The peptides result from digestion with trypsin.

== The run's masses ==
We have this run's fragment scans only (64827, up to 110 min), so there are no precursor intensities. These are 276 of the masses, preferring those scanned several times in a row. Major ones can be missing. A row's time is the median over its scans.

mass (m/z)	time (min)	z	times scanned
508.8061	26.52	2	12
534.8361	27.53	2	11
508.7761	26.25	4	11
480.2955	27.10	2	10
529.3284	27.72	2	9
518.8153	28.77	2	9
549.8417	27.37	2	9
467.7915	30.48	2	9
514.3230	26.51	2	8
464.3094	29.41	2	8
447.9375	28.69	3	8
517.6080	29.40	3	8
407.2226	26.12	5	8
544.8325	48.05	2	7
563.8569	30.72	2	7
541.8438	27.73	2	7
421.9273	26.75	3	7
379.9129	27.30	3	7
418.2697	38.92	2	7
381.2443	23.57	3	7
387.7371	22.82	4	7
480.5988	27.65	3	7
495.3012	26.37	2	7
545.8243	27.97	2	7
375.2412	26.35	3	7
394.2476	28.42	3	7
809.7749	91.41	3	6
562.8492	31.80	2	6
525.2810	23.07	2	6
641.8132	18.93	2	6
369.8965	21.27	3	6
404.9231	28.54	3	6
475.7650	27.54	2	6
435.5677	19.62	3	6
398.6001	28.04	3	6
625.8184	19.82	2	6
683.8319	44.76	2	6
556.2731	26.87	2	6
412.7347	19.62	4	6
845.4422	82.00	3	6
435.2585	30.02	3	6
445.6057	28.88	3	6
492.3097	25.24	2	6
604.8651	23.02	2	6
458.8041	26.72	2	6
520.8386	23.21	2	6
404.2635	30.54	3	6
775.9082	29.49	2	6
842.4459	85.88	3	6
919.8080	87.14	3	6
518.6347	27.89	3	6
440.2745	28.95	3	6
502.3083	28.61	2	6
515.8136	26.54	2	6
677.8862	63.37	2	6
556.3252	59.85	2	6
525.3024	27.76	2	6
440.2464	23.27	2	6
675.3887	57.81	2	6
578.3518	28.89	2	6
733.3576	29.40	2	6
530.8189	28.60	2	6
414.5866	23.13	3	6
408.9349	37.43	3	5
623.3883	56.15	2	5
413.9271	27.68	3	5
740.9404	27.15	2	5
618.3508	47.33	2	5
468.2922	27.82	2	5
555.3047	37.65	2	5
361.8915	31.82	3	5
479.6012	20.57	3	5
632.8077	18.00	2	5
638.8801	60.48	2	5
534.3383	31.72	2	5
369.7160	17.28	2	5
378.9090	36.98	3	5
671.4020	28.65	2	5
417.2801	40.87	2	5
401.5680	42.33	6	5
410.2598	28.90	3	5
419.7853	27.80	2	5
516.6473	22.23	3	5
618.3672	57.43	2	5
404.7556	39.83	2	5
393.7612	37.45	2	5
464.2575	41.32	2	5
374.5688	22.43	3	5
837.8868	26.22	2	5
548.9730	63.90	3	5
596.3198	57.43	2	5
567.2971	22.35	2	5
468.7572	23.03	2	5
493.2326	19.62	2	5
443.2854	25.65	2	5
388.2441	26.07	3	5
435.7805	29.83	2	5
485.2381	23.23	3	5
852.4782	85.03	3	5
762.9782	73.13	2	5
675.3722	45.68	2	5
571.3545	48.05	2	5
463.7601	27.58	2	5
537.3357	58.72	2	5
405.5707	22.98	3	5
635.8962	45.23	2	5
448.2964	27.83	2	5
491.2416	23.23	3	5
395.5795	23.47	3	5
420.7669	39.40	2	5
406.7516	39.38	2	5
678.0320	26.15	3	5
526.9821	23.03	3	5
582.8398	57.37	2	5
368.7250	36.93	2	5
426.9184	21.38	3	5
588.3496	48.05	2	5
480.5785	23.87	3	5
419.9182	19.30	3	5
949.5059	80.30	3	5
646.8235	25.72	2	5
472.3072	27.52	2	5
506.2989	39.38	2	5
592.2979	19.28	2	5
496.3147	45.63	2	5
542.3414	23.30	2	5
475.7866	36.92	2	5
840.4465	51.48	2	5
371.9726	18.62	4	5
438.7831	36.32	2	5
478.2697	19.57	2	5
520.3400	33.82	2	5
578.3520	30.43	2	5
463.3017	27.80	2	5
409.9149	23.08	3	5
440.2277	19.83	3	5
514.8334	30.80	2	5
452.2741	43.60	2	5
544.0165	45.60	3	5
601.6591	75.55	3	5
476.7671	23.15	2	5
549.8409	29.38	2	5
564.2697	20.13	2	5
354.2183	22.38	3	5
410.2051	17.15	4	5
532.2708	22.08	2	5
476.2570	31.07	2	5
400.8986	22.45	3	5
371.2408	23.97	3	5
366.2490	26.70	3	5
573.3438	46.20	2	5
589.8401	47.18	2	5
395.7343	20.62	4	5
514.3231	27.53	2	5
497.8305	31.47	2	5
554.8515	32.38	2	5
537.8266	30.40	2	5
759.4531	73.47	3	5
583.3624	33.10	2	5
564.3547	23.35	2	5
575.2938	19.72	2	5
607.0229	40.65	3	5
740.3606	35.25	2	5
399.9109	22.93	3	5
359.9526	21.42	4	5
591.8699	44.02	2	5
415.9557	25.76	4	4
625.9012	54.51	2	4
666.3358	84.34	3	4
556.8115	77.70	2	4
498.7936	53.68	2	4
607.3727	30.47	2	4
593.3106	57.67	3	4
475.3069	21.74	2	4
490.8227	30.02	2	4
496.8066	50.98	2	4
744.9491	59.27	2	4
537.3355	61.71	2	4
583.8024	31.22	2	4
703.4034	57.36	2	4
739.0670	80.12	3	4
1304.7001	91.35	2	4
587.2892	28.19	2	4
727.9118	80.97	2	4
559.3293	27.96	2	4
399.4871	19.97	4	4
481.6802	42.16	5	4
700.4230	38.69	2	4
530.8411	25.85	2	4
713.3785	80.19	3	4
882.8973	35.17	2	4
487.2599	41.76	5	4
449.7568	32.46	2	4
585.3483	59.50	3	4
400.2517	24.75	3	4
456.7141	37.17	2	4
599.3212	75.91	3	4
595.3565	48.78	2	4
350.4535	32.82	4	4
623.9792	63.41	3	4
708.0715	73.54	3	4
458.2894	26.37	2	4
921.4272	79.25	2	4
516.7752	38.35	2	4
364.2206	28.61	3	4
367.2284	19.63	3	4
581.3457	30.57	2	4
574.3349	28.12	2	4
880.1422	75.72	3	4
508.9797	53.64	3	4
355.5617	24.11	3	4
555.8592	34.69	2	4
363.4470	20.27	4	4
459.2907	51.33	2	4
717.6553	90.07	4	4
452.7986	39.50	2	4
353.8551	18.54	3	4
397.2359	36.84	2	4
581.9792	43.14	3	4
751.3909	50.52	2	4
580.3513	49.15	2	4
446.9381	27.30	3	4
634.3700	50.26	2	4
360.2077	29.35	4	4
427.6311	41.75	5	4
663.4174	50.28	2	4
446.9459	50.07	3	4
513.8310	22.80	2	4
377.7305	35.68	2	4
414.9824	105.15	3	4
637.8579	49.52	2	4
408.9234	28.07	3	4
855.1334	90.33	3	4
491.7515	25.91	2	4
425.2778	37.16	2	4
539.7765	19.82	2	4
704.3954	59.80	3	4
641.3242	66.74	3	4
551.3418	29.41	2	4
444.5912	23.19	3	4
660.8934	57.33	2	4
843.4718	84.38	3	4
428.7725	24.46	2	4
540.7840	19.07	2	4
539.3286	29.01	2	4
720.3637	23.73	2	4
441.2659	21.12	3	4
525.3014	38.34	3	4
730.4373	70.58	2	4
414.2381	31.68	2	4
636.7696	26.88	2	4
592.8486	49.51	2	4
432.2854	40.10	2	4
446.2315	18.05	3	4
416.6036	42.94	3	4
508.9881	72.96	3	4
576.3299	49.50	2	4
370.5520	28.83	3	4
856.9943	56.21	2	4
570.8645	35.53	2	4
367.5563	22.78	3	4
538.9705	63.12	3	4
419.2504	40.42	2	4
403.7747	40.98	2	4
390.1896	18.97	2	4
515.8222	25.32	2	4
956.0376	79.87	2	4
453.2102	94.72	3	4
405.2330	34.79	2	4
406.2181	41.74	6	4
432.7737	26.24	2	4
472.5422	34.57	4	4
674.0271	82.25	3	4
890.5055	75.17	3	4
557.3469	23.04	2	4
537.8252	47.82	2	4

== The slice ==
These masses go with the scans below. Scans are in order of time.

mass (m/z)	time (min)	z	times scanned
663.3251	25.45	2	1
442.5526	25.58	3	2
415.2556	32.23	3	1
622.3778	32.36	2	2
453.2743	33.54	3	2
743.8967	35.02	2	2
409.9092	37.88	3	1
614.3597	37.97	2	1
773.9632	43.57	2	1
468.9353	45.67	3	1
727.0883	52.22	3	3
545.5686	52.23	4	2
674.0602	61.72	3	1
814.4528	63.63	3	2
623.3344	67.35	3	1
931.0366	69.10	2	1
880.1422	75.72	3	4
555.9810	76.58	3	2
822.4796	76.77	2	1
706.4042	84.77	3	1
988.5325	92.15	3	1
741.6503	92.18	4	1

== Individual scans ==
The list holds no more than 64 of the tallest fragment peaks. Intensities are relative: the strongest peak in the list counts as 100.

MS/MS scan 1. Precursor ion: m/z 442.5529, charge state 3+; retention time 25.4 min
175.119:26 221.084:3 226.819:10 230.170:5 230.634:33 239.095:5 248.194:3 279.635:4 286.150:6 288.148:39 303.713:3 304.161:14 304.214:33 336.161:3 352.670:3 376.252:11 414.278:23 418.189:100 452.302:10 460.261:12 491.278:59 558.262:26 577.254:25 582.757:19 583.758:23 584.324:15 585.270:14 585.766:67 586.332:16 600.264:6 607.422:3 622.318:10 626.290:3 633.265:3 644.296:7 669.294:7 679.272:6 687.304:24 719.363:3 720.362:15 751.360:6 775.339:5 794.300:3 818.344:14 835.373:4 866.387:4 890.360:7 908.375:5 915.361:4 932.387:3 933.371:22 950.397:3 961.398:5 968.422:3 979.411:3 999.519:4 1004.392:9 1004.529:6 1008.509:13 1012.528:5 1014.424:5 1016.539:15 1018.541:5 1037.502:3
Marked peaks:
- 175.119: y1 +R
- 304.161: y2 +E
- 460.261: y3 +R
- 230.634: y3++
- 288.148: y4++ +D
- 352.670: y5++ +E
- 835.373: y6 +M
- 418.189: y6++
- 950.397: y7 +D
- 376.252: b1 +(+304.21)-A
- 491.278: b2 +D
- 622.318: b3 +M
- 751.360: b4 +E
- 866.387: b5 +D
- 286.150: y2-H2O
- 558.262: y4-NH3
- 279.635: y4-NH3++
- 687.304: y5-NH3
- 818.344: y6-NH3
- 932.387: y7-H2O
- 933.371: y7-NH3
Suggested sequence: (+304.21)-ADMEDRER, probability 0.99

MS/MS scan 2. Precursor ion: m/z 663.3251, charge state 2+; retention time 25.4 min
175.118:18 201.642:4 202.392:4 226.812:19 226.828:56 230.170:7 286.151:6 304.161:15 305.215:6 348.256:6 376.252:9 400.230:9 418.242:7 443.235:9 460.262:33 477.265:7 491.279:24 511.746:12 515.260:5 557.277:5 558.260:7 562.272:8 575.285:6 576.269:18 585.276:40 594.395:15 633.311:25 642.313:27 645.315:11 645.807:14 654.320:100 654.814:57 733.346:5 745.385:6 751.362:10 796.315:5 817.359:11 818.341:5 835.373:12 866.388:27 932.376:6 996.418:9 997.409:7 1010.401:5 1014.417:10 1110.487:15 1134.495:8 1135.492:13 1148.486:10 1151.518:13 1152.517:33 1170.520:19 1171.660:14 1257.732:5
Same neutral mass as scan 1, at another charge and at about the same time. The peaks in common include scan 1's b1, b2, b4, b5, y1, y2, y3 and y6.
Marked peaks:
- 175.118: y1 +R
- 304.161: y2 +E
- 460.262: y3 +R
- 575.285: y4 +D
- 835.373: y6 +ME
- 376.252: b1 +(+304.21)-A
- 491.279: b2 +D
- 751.362: b4 +ME
- 866.388: b5 +D
- 511.746: b6++ +R
- 1151.518: b7 +E
- 576.269: b7++
- 286.151: y2-H2O
- 443.235: y3-NH3
- 557.277: y4-H2O
- 558.260: y4-NH3
- 817.359: y6-H2O
- 818.341: y6-NH3
- 932.376: y7-H2O
- 733.346: b4-H2O
- 1134.495: b7-NH3
- 348.256: a1
- 654.320: prec-H2O++
- 654.814: prec-NH3++
- 305.215: tag ion
Suggested sequence: (+304.21)-ADMEDRER, probability 0.99

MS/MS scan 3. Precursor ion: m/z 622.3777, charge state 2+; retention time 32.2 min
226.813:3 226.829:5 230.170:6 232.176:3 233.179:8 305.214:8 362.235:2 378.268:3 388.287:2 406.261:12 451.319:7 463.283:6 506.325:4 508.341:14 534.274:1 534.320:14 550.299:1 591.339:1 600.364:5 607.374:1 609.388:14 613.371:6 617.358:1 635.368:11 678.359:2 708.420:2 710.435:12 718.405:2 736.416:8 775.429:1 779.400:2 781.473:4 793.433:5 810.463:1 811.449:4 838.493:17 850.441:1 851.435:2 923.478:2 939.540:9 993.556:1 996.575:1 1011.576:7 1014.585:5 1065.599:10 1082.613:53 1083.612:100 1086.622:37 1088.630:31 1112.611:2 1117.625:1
Marked peaks:
- 451.319: y1 +K(+304.21)
- 508.341: y2 +G
- 609.388: y3 +T
- 710.435: y4 +T
- 781.473: y5 +A
- 838.493: y6 +G
- 406.261: b1 +(+304.21)-T
- 463.283: b2 +G
- 534.320: b3 +A
- 635.368: b4 +T
- 736.416: b5 +T
- 793.433: b6 +G
- 617.358: b4-H2O
- 718.405: b5-H2O
- 775.429: b6-H2O
- 378.268: a1
- 506.325: a3
- 607.374: a4
- 708.420: a5
- 613.371: prec-H2O++
- 305.214: tag ion
Suggested sequence: (+304.21)-TGATTGK(+304.21), probability 0.99

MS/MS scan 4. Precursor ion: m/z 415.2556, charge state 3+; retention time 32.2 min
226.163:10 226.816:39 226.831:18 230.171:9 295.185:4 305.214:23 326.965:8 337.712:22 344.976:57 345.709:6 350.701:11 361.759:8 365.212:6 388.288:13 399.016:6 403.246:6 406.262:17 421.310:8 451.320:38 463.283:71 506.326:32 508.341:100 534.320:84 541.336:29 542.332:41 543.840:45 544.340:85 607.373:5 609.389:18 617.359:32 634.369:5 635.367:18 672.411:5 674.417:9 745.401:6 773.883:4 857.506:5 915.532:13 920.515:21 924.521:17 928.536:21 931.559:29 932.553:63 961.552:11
The same neutral mass as scan 3, in a different charge state and at about the same time. Recurring here: scan 3's b1, b2, b3, b4, y1, y2 and y3.
Marked peaks:
- 451.320: y1 +K(+304.21)
- 226.163: y1++
- 508.341: y2 +G
- 609.389: y3 +T
- 406.262: b1 +(+304.21)-T
- 463.283: b2 +G
- 534.320: b3 +A
- 635.367: b4 +T
- 617.359: b4-H2O
- 506.326: a3
- 607.373: a4
- 305.214: tag ion
Suggested sequence: (+304.21)-TGATTGK(+304.21), probability 0.99

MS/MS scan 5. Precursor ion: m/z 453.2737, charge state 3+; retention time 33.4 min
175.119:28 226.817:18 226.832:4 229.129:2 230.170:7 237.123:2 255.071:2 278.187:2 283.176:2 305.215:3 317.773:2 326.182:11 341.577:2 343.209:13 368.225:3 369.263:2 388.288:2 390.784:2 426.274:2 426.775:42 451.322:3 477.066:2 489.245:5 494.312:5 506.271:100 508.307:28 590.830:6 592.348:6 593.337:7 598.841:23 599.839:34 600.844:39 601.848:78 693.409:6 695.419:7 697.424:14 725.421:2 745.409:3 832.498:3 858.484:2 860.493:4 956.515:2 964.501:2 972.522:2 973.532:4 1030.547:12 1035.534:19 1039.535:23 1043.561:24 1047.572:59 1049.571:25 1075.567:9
Marked peaks: none
Suggested sequence: none found

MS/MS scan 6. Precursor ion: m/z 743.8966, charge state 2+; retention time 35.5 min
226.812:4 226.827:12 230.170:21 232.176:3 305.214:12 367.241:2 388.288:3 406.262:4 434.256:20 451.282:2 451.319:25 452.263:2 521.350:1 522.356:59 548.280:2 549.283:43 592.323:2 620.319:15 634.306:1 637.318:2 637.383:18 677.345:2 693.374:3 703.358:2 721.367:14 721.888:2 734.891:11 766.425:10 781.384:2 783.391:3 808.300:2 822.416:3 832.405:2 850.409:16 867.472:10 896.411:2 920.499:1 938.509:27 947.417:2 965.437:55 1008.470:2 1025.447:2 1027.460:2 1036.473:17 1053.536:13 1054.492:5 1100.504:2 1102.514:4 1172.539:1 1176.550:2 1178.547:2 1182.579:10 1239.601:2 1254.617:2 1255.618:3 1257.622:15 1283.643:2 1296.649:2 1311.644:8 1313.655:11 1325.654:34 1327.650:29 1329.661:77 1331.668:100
Marked peaks:
- 451.319: y1 +K(+304.21)
- 522.356: y2 +A
- 637.383: y3 +D
- 766.425: y4 +E
- 867.472: y5 +T
- 938.509: y6 +A
- 1053.536: y7 +D
- 434.256: b1 +(+304.21)-E
- 549.283: b2 +D
- 620.319: b3 +A
- 721.367: b4 +T
- 850.409: b5 +E
- 965.437: b6 +D
- 1036.473: b7 +A
- 920.499: y6-H2O
- 703.358: b4-H2O
- 832.405: b5-H2O
- 947.417: b6-H2O
- 406.262: a1
- 592.323: a3
- 693.374: a4
- 822.416: a5
- 734.891: prec-H2O++
- 305.214: tag ion
Suggested sequence: (+304.21)-EDATEDAK(+304.21), probability 0.99

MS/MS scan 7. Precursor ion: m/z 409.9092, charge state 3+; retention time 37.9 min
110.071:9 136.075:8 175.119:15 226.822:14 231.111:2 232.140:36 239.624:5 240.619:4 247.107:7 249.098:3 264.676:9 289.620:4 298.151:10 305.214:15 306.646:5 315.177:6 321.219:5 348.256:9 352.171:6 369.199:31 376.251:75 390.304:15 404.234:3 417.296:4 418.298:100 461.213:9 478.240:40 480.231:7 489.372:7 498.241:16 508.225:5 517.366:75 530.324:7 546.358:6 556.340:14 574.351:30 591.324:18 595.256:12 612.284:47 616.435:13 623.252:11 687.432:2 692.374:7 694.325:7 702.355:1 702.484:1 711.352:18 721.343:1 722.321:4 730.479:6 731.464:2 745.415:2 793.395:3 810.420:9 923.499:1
Marked peaks:
- 175.119: y1 +R
- 232.140: y2 +G
- 369.199: y3 +H
- 498.241: y4 +E
- 612.284: y5 +N
- 306.646: y5++
- 711.352: y6 +V
- 810.420: y7 +V
- 418.298: b1 +(+304.21)-L
- 517.366: b2 +V
- 616.435: b3 +V
- 730.479: b4 +N
- 352.171: y3-NH3
- 480.231: y4-H2O
- 240.619: y4-H2O++
- 595.256: y5-NH3
- 694.325: y6-NH3
- 793.395: y7-NH3
- 390.304: a1
- 489.372: a2
- 702.484: a4
- 404.234: prec-NH3+++
- 110.071: Imm-H
- 305.214: tag ion
Suggested sequence: (+304.21)-LVVNEHGR, probability 0.99

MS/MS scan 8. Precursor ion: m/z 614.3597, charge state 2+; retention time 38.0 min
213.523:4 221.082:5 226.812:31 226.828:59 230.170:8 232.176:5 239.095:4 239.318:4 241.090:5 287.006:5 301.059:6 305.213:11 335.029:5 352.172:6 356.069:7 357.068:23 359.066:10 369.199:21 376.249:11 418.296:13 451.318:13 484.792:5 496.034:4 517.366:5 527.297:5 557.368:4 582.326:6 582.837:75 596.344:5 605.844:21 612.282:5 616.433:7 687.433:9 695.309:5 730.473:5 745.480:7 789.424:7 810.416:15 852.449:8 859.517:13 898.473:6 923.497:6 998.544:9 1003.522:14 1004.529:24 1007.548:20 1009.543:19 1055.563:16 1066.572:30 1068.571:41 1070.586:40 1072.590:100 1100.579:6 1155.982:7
The same neutral mass as scan 7, at another charge and at about the same time. Recurring here: that scan's b1, b2, b3, b4, y3, y5 and y7.
Marked peaks:
- 369.199: y3 +HGR
- 612.282: y5 +NE
- 810.416: y7 +VV
- 418.296: b1 +(+304.21)-L
- 517.366: b2 +V
- 616.433: b3 +V
- 730.473: b4 +N
- 859.517: b5 +E
- 527.297: b7++ +HG
- 352.172: y3-NH3
- 605.844: prec-NH3++
- 305.213: tag ion
Suggested sequence: (+304.21)-LVVNEHGR, probability 0.90

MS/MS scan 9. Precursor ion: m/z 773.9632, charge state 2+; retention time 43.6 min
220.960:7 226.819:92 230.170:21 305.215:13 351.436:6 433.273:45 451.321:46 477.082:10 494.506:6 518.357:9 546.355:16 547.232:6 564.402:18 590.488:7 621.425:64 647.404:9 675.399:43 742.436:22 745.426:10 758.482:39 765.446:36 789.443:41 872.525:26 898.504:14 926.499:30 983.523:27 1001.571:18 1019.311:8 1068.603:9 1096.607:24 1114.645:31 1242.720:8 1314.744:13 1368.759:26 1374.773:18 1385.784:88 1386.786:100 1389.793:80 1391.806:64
Marked peaks:
- 451.321: y1 +K(+304.21)
- 564.402: y2 +L
- 621.425: y3 +G
- 758.482: y4 +H
- 872.525: y5 +N
- 1001.571: y6 +E
- 1114.645: y7 +L
- 433.273: b1 +(+304.21)-Q
- 546.355: b2 +L
- 675.399: b3 +E
- 789.443: b4 +N
- 926.499: b5 +H
- 983.523: b6 +G
- 1096.607: b7 +L
- 518.357: a2
- 647.404: a3
- 898.504: a5
- 765.446: prec-NH3++
- 305.215: tag ion
Suggested sequence: (+304.21)-QLENHGLK(+304.21), probability 0.99

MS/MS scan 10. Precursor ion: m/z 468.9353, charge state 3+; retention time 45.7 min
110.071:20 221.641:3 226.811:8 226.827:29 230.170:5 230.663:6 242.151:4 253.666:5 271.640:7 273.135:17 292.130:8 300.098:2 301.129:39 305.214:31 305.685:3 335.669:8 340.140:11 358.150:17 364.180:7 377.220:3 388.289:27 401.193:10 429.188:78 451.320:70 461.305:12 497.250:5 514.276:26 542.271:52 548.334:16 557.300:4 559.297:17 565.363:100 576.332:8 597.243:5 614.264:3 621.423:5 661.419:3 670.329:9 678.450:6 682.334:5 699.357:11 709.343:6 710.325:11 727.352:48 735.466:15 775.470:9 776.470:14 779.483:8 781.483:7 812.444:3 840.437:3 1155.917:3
Marked peaks: none
Suggested sequence: unidentified

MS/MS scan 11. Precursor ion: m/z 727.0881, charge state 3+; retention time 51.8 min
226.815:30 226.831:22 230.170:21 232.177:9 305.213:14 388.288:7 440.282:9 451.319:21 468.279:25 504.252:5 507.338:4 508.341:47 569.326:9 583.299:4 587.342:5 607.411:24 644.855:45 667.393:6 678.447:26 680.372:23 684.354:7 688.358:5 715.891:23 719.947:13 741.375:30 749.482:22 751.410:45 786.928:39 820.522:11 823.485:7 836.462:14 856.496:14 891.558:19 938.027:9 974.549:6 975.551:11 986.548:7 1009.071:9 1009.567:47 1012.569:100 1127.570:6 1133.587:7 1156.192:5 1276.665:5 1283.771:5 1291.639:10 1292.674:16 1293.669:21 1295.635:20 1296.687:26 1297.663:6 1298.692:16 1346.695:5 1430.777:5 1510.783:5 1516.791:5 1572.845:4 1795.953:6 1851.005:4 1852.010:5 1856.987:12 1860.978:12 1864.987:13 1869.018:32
Marked peaks:
- 451.319: y1 +K(+304.21)
- 508.341: y2 +G
- 607.411: y3 +V
- 678.447: y4 +A
- 749.482: y5 +A
- 820.522: y6 +A
- 891.558: y7 +A
- 719.947: y9++ +K(+304.21)D
- 856.496: y12++ +TGN(+0.98)
- 468.279: b1 +(+304.21)-Y
- 569.326: b2 +T
- 741.375: b4 +GN(+0.98)
- 587.342: b5++ +K(+304.21)
- 644.855: b6++ +D
- 680.372: b7++ +A
- 1430.777: b8 +A
- 715.891: b8++
- 751.410: b9++ +A
- 1572.845: b10 +A
- 786.928: b10++
- 836.462: b11++ +V
- 440.282: a1
- 305.213: tag ion
Suggested sequence: (+304.21)-YTGN(+0.98)K(+304.21)DAAAAVGK(+304.21), probability 0.98

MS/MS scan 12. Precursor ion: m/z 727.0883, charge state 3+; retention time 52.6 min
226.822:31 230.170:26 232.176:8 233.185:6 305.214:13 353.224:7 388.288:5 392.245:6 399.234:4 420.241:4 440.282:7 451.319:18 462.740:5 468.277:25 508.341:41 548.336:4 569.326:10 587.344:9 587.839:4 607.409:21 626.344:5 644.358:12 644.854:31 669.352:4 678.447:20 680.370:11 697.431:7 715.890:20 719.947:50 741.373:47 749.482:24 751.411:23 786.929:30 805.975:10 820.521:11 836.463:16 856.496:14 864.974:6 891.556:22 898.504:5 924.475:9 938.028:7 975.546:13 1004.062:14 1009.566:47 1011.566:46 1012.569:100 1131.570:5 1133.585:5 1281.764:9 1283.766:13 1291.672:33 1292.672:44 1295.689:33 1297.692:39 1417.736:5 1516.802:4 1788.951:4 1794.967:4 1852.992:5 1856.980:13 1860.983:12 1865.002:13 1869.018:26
Same precursor as scan 11. Shared peaks include that scan's y2, y3, y4, y5, y6, y7, y9++ and y12++.
Marked peaks:
- 451.319: y1 +K(+304.21)
- 508.341: y2 +G
- 607.409: y3 +V
- 678.447: y4 +A
- 749.482: y5 +A
- 820.521: y6 +A
- 891.556: y7 +A
- 719.947: y9++ +K(+304.21)D
- 805.975: y11++ +GN(+0.98)
- 856.496: y12++ +T
- 468.277: b1 +(+304.21)-Y
- 569.326: b2 +T
- 626.344: b3 +G
- 741.373: b4 +N(+0.98)
- 587.344: b5++ +K(+304.21)
- 644.854: b6++ +D
- 680.370: b7++ +A
- 715.890: b8++ +A
- 751.411: b9++ +A
- 786.929: b10++ +A
- 836.463: b11++ +V
- 864.974: b12++ +G
- 440.282: a1
- 548.336: int(N(+0.98)K(+304.21))
- 305.214: tag ion
Suggested sequence: (+304.21)-YTGN(+0.98)K(+304.21)DAAAAVGK(+304.21), probability 0.99

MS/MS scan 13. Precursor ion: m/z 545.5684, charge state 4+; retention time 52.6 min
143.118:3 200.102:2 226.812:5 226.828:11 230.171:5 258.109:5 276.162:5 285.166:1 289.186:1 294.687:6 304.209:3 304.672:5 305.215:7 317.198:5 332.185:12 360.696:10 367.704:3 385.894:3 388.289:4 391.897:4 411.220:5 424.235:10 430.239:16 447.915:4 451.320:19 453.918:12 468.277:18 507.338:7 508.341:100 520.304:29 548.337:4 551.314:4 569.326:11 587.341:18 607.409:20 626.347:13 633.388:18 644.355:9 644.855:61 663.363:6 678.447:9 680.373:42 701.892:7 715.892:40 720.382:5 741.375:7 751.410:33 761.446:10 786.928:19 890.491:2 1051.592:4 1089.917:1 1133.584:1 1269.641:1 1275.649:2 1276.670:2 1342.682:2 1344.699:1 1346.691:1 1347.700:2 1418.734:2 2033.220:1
Same neutral mass as scan 12, at another charge and at about the same time. Shared peaks include scan 12's b7++, b8++, b9++, b10++, y1, y2, y3 and y4.
Marked peaks:
- 451.320: y1 +K(+304.21)
- 508.341: y2 +G
- 607.409: y3 +V
- 304.209: y3++
- 678.447: y4 +A
- 468.277: b1 +(+304.21)-Y
- 569.326: b2 +T
- 626.347: b3 +G
- 741.375: b4 +N(+0.98)
- 587.341: b5++ +K(+304.21)
- 644.855: b6++ +D
- 680.373: b7++ +A
- 715.892: b8++ +A
- 751.410: b9++ +A
- 786.928: b10++ +A
- 551.314: b2-H2O
- 258.109: int(DAA)
- 548.337: int(N(+0.98)K(+304.21))
- 663.363: int(N(+0.98)K(+304.21)D)
- 720.382: int(GN(+0.98)K(+304.21)D)
- 305.215: tag ion
Suggested sequence: (+304.21)-YTGN(+0.98)K(+304.21)DAAAAVGK(+304.21), probability 0.99

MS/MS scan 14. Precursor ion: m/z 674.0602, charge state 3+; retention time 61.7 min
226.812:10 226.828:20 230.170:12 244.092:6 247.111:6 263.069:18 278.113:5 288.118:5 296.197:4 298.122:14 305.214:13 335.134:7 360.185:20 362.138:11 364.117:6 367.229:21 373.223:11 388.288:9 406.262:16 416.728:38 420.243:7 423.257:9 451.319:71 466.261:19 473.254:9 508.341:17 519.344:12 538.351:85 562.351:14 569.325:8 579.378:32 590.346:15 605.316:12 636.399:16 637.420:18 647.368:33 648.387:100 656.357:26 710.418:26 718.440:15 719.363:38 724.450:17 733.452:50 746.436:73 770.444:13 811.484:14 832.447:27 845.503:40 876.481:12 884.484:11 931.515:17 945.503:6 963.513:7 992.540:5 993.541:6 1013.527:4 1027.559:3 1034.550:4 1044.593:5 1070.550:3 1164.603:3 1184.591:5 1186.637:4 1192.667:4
Marked peaks:
- 451.319: y1 +K(+304.21)
- 508.341: y2 +G
- 579.378: y3 +A
- 636.399: y4 +G
- 733.452: y5 +P
- 367.229: y5++
- 420.243: b1 +(+304.21)-N(+0.98)
- 605.316: b3 +GQ
- 719.363: b4 +N
- 832.447: b5 +L
- 931.515: b6 +V
- 1044.593: b7 +I
- 562.351: y3-NH3
- 305.214: tag ion
Suggested sequence: (+304.21)-N(+0.98)GQNLVITAAPGAGK(+304.21), probability 0.98

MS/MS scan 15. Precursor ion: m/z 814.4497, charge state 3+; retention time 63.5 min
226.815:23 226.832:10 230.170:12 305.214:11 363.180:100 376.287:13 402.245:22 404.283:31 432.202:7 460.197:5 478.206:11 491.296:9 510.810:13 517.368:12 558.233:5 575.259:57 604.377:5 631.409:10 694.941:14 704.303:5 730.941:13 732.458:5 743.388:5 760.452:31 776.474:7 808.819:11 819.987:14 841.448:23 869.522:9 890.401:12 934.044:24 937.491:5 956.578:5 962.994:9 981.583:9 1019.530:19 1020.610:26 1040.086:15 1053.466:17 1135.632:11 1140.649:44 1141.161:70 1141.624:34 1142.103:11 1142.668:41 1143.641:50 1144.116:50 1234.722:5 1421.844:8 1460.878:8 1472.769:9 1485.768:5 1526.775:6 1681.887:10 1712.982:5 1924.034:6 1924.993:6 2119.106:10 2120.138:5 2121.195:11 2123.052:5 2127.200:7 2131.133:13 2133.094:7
Marked peaks:
- 363.180: y3 +GMR
- 478.206: y4 +N(+0.98)
- 575.259: y5 +P
- 704.303: y6 +E
- 890.401: y8 +SV
- 1053.466: y9 +Y
- 1485.768: y10 +K(+304.21)
- 743.388: y10++
- 1681.887: y12 +PV
- 841.448: y12++
- 962.994: y14++ +NE
- 1019.530: y15++ +I
- 404.283: b1 +(+304.21)-V
- 517.368: b2 +I
- 631.409: b3 +N
- 760.452: b4 +E
- 956.578: b6 +PV
- 694.941: b7++ +K(+304.21)
- 776.474: b8++ +Y
- 819.987: b9++ +S
- 869.522: b10++ +V
- 934.044: b11++ +E
- 1040.086: b13++ +PN(+0.98)
- 460.197: y4-H2O
- 558.233: y5-NH3
- 376.287: a1
- 732.458: a4
- 305.214: tag ion
Suggested sequence: (+304.21)-VINEPVK(+304.21)YSVEPN(+0.98)GMR, probability 0.99

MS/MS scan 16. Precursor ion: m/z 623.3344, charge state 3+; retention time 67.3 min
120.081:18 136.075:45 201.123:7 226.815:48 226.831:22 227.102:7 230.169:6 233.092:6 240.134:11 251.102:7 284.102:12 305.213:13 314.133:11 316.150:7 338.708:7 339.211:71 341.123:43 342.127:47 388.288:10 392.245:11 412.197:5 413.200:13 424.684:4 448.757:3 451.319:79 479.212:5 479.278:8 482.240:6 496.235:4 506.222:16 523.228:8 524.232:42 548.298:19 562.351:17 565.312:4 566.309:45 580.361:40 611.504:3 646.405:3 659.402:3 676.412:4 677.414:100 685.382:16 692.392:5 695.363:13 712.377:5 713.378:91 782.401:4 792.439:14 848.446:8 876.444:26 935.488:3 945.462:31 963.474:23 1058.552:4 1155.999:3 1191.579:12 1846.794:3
Marked peaks:
- 451.319: y1 +K(+304.21)
- 580.361: y2 +E
- 677.414: y3 +P
- 339.211: y3++
- 792.439: y4 +D
- 695.363: y9++
- 392.245: b1 +(+304.21)-S
- 479.278: b2 +S
- 566.309: b3 +S
- 713.378: b4 +F
- 876.444: b5 +Y
- 963.474: b6 +S
- 1191.579: b8 +LD
- 562.351: y2-H2O
- 659.402: y3-H2O
- 548.298: b3-H2O
- 945.462: b6-H2O
- 1058.552: b7-H2O
- 685.382: a4
- 848.446: a5
- 201.123: int(SL)
- 227.102: int(PE)
- 233.092: int(YS-H2O)
- 251.102: int(YS)
- 316.150: int(SLD)
- 342.127: int(DPE)
- 413.200: int(SLDP)
- 479.212: int(YSLD)
- 120.081: Imm-F
- 136.075: Imm-Y
- 305.213: tag ion
Suggested sequence: (+304.21)-SSSFYSLDPEK(+304.21), probability 0.99

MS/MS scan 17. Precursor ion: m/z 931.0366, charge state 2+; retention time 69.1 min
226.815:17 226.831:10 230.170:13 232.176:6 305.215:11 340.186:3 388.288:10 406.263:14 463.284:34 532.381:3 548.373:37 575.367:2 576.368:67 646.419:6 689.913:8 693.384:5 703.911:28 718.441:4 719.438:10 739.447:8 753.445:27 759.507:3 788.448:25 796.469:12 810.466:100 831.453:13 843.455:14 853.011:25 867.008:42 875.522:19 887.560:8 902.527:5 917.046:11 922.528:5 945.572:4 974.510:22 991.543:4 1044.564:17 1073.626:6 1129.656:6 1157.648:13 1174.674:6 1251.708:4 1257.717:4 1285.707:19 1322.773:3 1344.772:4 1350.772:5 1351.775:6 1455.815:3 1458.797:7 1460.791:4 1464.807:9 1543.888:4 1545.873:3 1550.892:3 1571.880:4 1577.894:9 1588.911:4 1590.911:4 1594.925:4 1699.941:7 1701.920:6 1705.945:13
Marked peaks: none
Suggested sequence: no reliable match

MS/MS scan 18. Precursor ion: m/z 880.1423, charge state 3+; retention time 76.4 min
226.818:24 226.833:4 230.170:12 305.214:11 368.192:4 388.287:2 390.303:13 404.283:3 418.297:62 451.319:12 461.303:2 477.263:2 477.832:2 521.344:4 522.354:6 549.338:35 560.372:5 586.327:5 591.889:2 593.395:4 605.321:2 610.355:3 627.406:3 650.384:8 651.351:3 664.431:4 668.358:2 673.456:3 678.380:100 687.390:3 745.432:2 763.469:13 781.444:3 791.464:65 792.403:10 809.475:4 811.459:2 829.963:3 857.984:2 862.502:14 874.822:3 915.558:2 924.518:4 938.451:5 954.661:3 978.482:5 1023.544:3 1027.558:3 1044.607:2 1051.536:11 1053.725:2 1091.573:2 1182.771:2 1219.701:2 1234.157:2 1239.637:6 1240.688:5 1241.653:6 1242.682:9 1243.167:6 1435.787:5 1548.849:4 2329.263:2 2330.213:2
Marked peaks:
- 451.319: y1 +K(+304.21)
- 522.354: y2 +A
- 593.395: y3 +A
- 664.431: y4 +A
- 811.459: y5 +M(+15.99)
- 477.263: b2 +(+304.21)-DG
- 605.321: b3 +Q
- 938.451: b6 +FEG
- 1051.536: b7 +L
- 1023.544: a7
- 305.214: tag ion
Suggested sequence: (+304.21)-DGQFEGLPVGNPIAQM(+15.99)AAAK(+304.21), probability 0.90

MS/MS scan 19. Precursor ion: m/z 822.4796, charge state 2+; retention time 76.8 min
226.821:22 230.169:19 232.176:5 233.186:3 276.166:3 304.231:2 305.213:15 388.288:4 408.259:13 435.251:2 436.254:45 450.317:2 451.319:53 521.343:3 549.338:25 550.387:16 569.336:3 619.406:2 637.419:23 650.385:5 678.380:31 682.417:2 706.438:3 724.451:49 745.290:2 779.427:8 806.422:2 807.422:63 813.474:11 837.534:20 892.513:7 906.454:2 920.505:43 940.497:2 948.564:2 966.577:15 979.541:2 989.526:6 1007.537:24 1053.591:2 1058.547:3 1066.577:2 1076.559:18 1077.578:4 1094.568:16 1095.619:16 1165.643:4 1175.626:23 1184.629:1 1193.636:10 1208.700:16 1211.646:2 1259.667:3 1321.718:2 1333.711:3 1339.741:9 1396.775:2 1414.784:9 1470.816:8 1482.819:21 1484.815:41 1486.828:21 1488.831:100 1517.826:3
Marked peaks:
- 451.319: y1 +K(+304.21)
- 550.387: y2 +V
- 637.419: y3 +S
- 724.451: y4 +S
- 837.534: y5 +I
- 966.577: y6 +E
- 1095.619: y7 +E
- 1208.700: y8 +L
- 436.254: b1 +(+304.21)-M
- 549.338: b2 +L
- 678.380: b3 +E
- 807.422: b4 +E
- 920.505: b5 +I
- 1007.537: b6 +S
- 1094.568: b7 +S
- 1193.636: b8 +V
- 619.406: y3-H2O
- 706.438: y4-H2O
- 948.564: y6-H2O
- 989.526: b6-H2O
- 1076.559: b7-H2O
- 1175.626: b8-H2O
- 408.259: a1
- 521.343: a2
- 650.385: a3
- 779.427: a4
- 892.513: a5
- 979.541: a6
- 1066.577: a7
- 1165.643: a8
- 813.474: prec-H2O++
- 305.213: tag ion
Suggested sequence: (+304.21)-MLEEISSVK(+304.21), probability 0.99

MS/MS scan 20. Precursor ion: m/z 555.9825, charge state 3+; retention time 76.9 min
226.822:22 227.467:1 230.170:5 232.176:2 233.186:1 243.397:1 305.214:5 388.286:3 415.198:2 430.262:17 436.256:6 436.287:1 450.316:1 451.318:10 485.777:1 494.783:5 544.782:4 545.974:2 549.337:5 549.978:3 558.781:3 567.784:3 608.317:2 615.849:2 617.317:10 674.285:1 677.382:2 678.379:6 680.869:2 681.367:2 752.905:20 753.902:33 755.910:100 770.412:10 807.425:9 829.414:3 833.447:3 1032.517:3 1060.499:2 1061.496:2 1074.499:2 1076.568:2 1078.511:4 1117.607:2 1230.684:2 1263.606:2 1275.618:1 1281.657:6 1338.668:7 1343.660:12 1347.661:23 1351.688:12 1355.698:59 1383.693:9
Marked peaks:
- 451.318: y1 +K(+304.21)
- 494.783: y6++
- 1117.607: y7 +E
- 1230.684: y8 +L
- 615.849: y8++
- 436.256: b1 +(+304.21)-M
- 549.337: b2 +L
- 678.379: b3 +E
- 829.414: b4 +E(+21.98)
- 485.777: y6-H2O++
- 549.978: prec-H2O+++
- 305.214: tag ion
Suggested sequence: (+304.21)-MLEEISSVK(+304.21) plus a sodium ion in place of a proton (+21.982 Da), site not determined, probability 0.40

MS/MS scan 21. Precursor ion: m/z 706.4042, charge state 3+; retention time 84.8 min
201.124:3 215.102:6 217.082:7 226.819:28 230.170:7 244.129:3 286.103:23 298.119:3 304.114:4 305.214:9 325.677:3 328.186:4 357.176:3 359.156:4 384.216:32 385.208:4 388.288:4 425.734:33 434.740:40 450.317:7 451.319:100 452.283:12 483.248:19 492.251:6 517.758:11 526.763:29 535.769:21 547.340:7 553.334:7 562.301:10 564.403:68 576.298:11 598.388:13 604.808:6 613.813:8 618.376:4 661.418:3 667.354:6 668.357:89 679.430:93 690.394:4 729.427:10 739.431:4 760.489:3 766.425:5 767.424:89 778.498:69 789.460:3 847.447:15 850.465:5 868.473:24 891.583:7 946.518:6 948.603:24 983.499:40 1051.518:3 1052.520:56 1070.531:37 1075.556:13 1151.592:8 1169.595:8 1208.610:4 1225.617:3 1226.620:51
Marked peaks:
- 451.319: y1 +K(+304.21)
- 564.403: y2 +L
- 679.430: y3 +D
- 778.498: y4 +V
- 891.583: y5 +I
- 948.603: y6 +G
- 452.283: b1 +(+304.21)-F
- 553.334: b2 +T
- 668.357: b3 +D
- 767.424: b4 +V
- 868.473: b5 +T
- 983.499: b6 +D
- 1070.531: b7 +S
- 1169.595: b8 +V
- 1226.620: b9 +G
- 661.418: y3-H2O
- 760.489: y4-H2O
- 850.465: b5-H2O
- 1052.520: b7-H2O
- 1151.592: b8-H2O
- 1208.610: b9-H2O
- 739.431: a4
- 201.124: int(VT)
- 215.102: int(DV)
- 217.082: int(TD)
- 244.129: int(SVG)
- 286.103: int(TDS-H2O)
- 304.114: int(TDS)
- 328.186: int(IVD)
- 359.156: int(DSVG)
- 385.208: int(GIVD)
- 305.214: tag ion
Suggested sequence: (+304.21)-FTDVTDSVGIVDLK(+304.21), probability 0.99

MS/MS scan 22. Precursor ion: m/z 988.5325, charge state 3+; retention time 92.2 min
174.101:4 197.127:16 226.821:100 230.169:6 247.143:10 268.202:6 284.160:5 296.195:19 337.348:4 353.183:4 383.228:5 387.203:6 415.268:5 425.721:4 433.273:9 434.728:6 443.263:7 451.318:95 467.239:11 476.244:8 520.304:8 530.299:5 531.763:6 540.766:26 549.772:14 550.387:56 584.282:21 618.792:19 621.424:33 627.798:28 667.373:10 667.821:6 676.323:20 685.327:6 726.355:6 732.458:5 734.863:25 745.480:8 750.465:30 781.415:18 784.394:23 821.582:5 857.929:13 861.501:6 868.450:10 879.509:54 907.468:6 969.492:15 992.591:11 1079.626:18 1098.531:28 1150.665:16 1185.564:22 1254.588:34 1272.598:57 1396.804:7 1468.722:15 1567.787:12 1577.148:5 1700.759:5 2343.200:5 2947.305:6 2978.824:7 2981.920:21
Marked peaks:
- 451.318: y1 +K(+304.21)
- 550.387: y2 +V
- 621.424: y3 +A
- 750.465: y4 +E
- 879.509: y5 +E
- 992.591: y6 +I
- 1079.626: y7 +S
- 1150.665: y8 +A
- 1396.804: y10 +FV
- 433.273: b1 +(+304.21)-Q
- 520.304: b2 +S
- 667.373: b3 +F
- 781.415: b4 +N
- 868.450: b5 +S
- 969.492: b6 +T
- 1098.531: b7 +E
- 1185.564: b8 +S
- 1272.598: b9 +S
- 1468.722: b11 +PV
- 1567.787: b12 +V
- 732.458: y4-H2O
- 861.501: y5-H2O
- 1254.588: b9-H2O
- 197.127: int(PV)
- 247.143: int(VF)
- 284.160: int(SPV)
- 296.195: int(PVV)
- 383.228: int(SPVV)
- 443.263: int(PVVF)
Suggested sequence: (+304.21)-QSFNSTESSPVVFVASIEEAVK(+304.21), probability 0.99

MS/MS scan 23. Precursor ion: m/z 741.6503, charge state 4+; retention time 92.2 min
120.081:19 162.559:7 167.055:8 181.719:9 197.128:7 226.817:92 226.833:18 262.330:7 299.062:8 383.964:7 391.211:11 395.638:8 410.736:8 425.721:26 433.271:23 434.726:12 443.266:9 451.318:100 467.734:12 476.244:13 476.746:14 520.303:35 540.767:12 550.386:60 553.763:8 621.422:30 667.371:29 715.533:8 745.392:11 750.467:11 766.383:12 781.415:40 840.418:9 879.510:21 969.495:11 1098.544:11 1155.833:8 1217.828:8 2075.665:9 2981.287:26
Same neutral mass as scan 22, in a different charge state and at about the same time. Shared peaks include that scan's b4, b6, b7, y1, y2, y3, y4 and y5.
Marked peaks:
- 451.318: y1 +K(+304.21)
- 550.386: y2 +V
- 621.422: y3 +A
- 750.467: y4 +E
- 879.510: y5 +E
- 433.271: b1 +(+304.21)-Q
- 520.303: b2 +S
- 667.371: b3 +F
- 781.415: b4 +N
- 969.495: b6 +ST
- 1098.544: b7 +E
- 197.128: int(PV)
- 443.266: int(PVVF)
- 120.081: Imm-F
Suggested sequence: (+304.21)-QSFNSTESSPVVFVASIEEAVK(+304.21), probability 0.99

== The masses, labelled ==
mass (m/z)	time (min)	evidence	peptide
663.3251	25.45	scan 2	(+304.21)-ADMEDRER
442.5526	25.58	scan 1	(+304.21)-ADMEDRER
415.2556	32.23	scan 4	(+304.21)-TGATTGK(+304.21)
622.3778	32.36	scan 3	(+304.21)-TGATTGK(+304.21)
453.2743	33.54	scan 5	unlabelled
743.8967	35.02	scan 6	(+304.21)-EDATEDAK(+304.21)
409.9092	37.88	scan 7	(+304.21)-LVVNEHGR
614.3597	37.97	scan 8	(+304.21)-LVVNEHGR
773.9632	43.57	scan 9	(+304.21)-QLENHGLK(+304.21)
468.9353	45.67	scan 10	unlabelled
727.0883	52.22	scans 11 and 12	(+304.21)-YTGN(+0.98)K(+304.21)DAAAAVGK(+304.21)
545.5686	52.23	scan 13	(+304.21)-YTGN(+0.98)K(+304.21)DAAAAVGK(+304.21)
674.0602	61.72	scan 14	(+304.21)-N(+0.98)GQNLVITAAPGAGK(+304.21)
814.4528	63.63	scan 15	(+304.21)-VINEPVK(+304.21)YSVEPN(+0.98)GMR
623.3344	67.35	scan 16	(+304.21)-SSSFYSLDPEK(+304.21)
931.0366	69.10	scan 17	unlabelled
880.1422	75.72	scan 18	(+304.21)-DGQFEGLPVGNPIAQM(+15.99)AAAK(+304.21)
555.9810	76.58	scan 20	(+304.21)-MLEEISSVK(+304.21) and a sodium ion in place of a proton (+21.982 Da), position not fixed by the fragments (only a guess)
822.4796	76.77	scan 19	(+304.21)-MLEEISSVK(+304.21)
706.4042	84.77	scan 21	(+304.21)-FTDVTDSVGIVDLK(+304.21)
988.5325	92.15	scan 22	(+304.21)-QSFNSTESSPVVFVASIEEAVK(+304.21)
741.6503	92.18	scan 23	(+304.21)-QSFNSTESSPVVFVASIEEAVK(+304.21)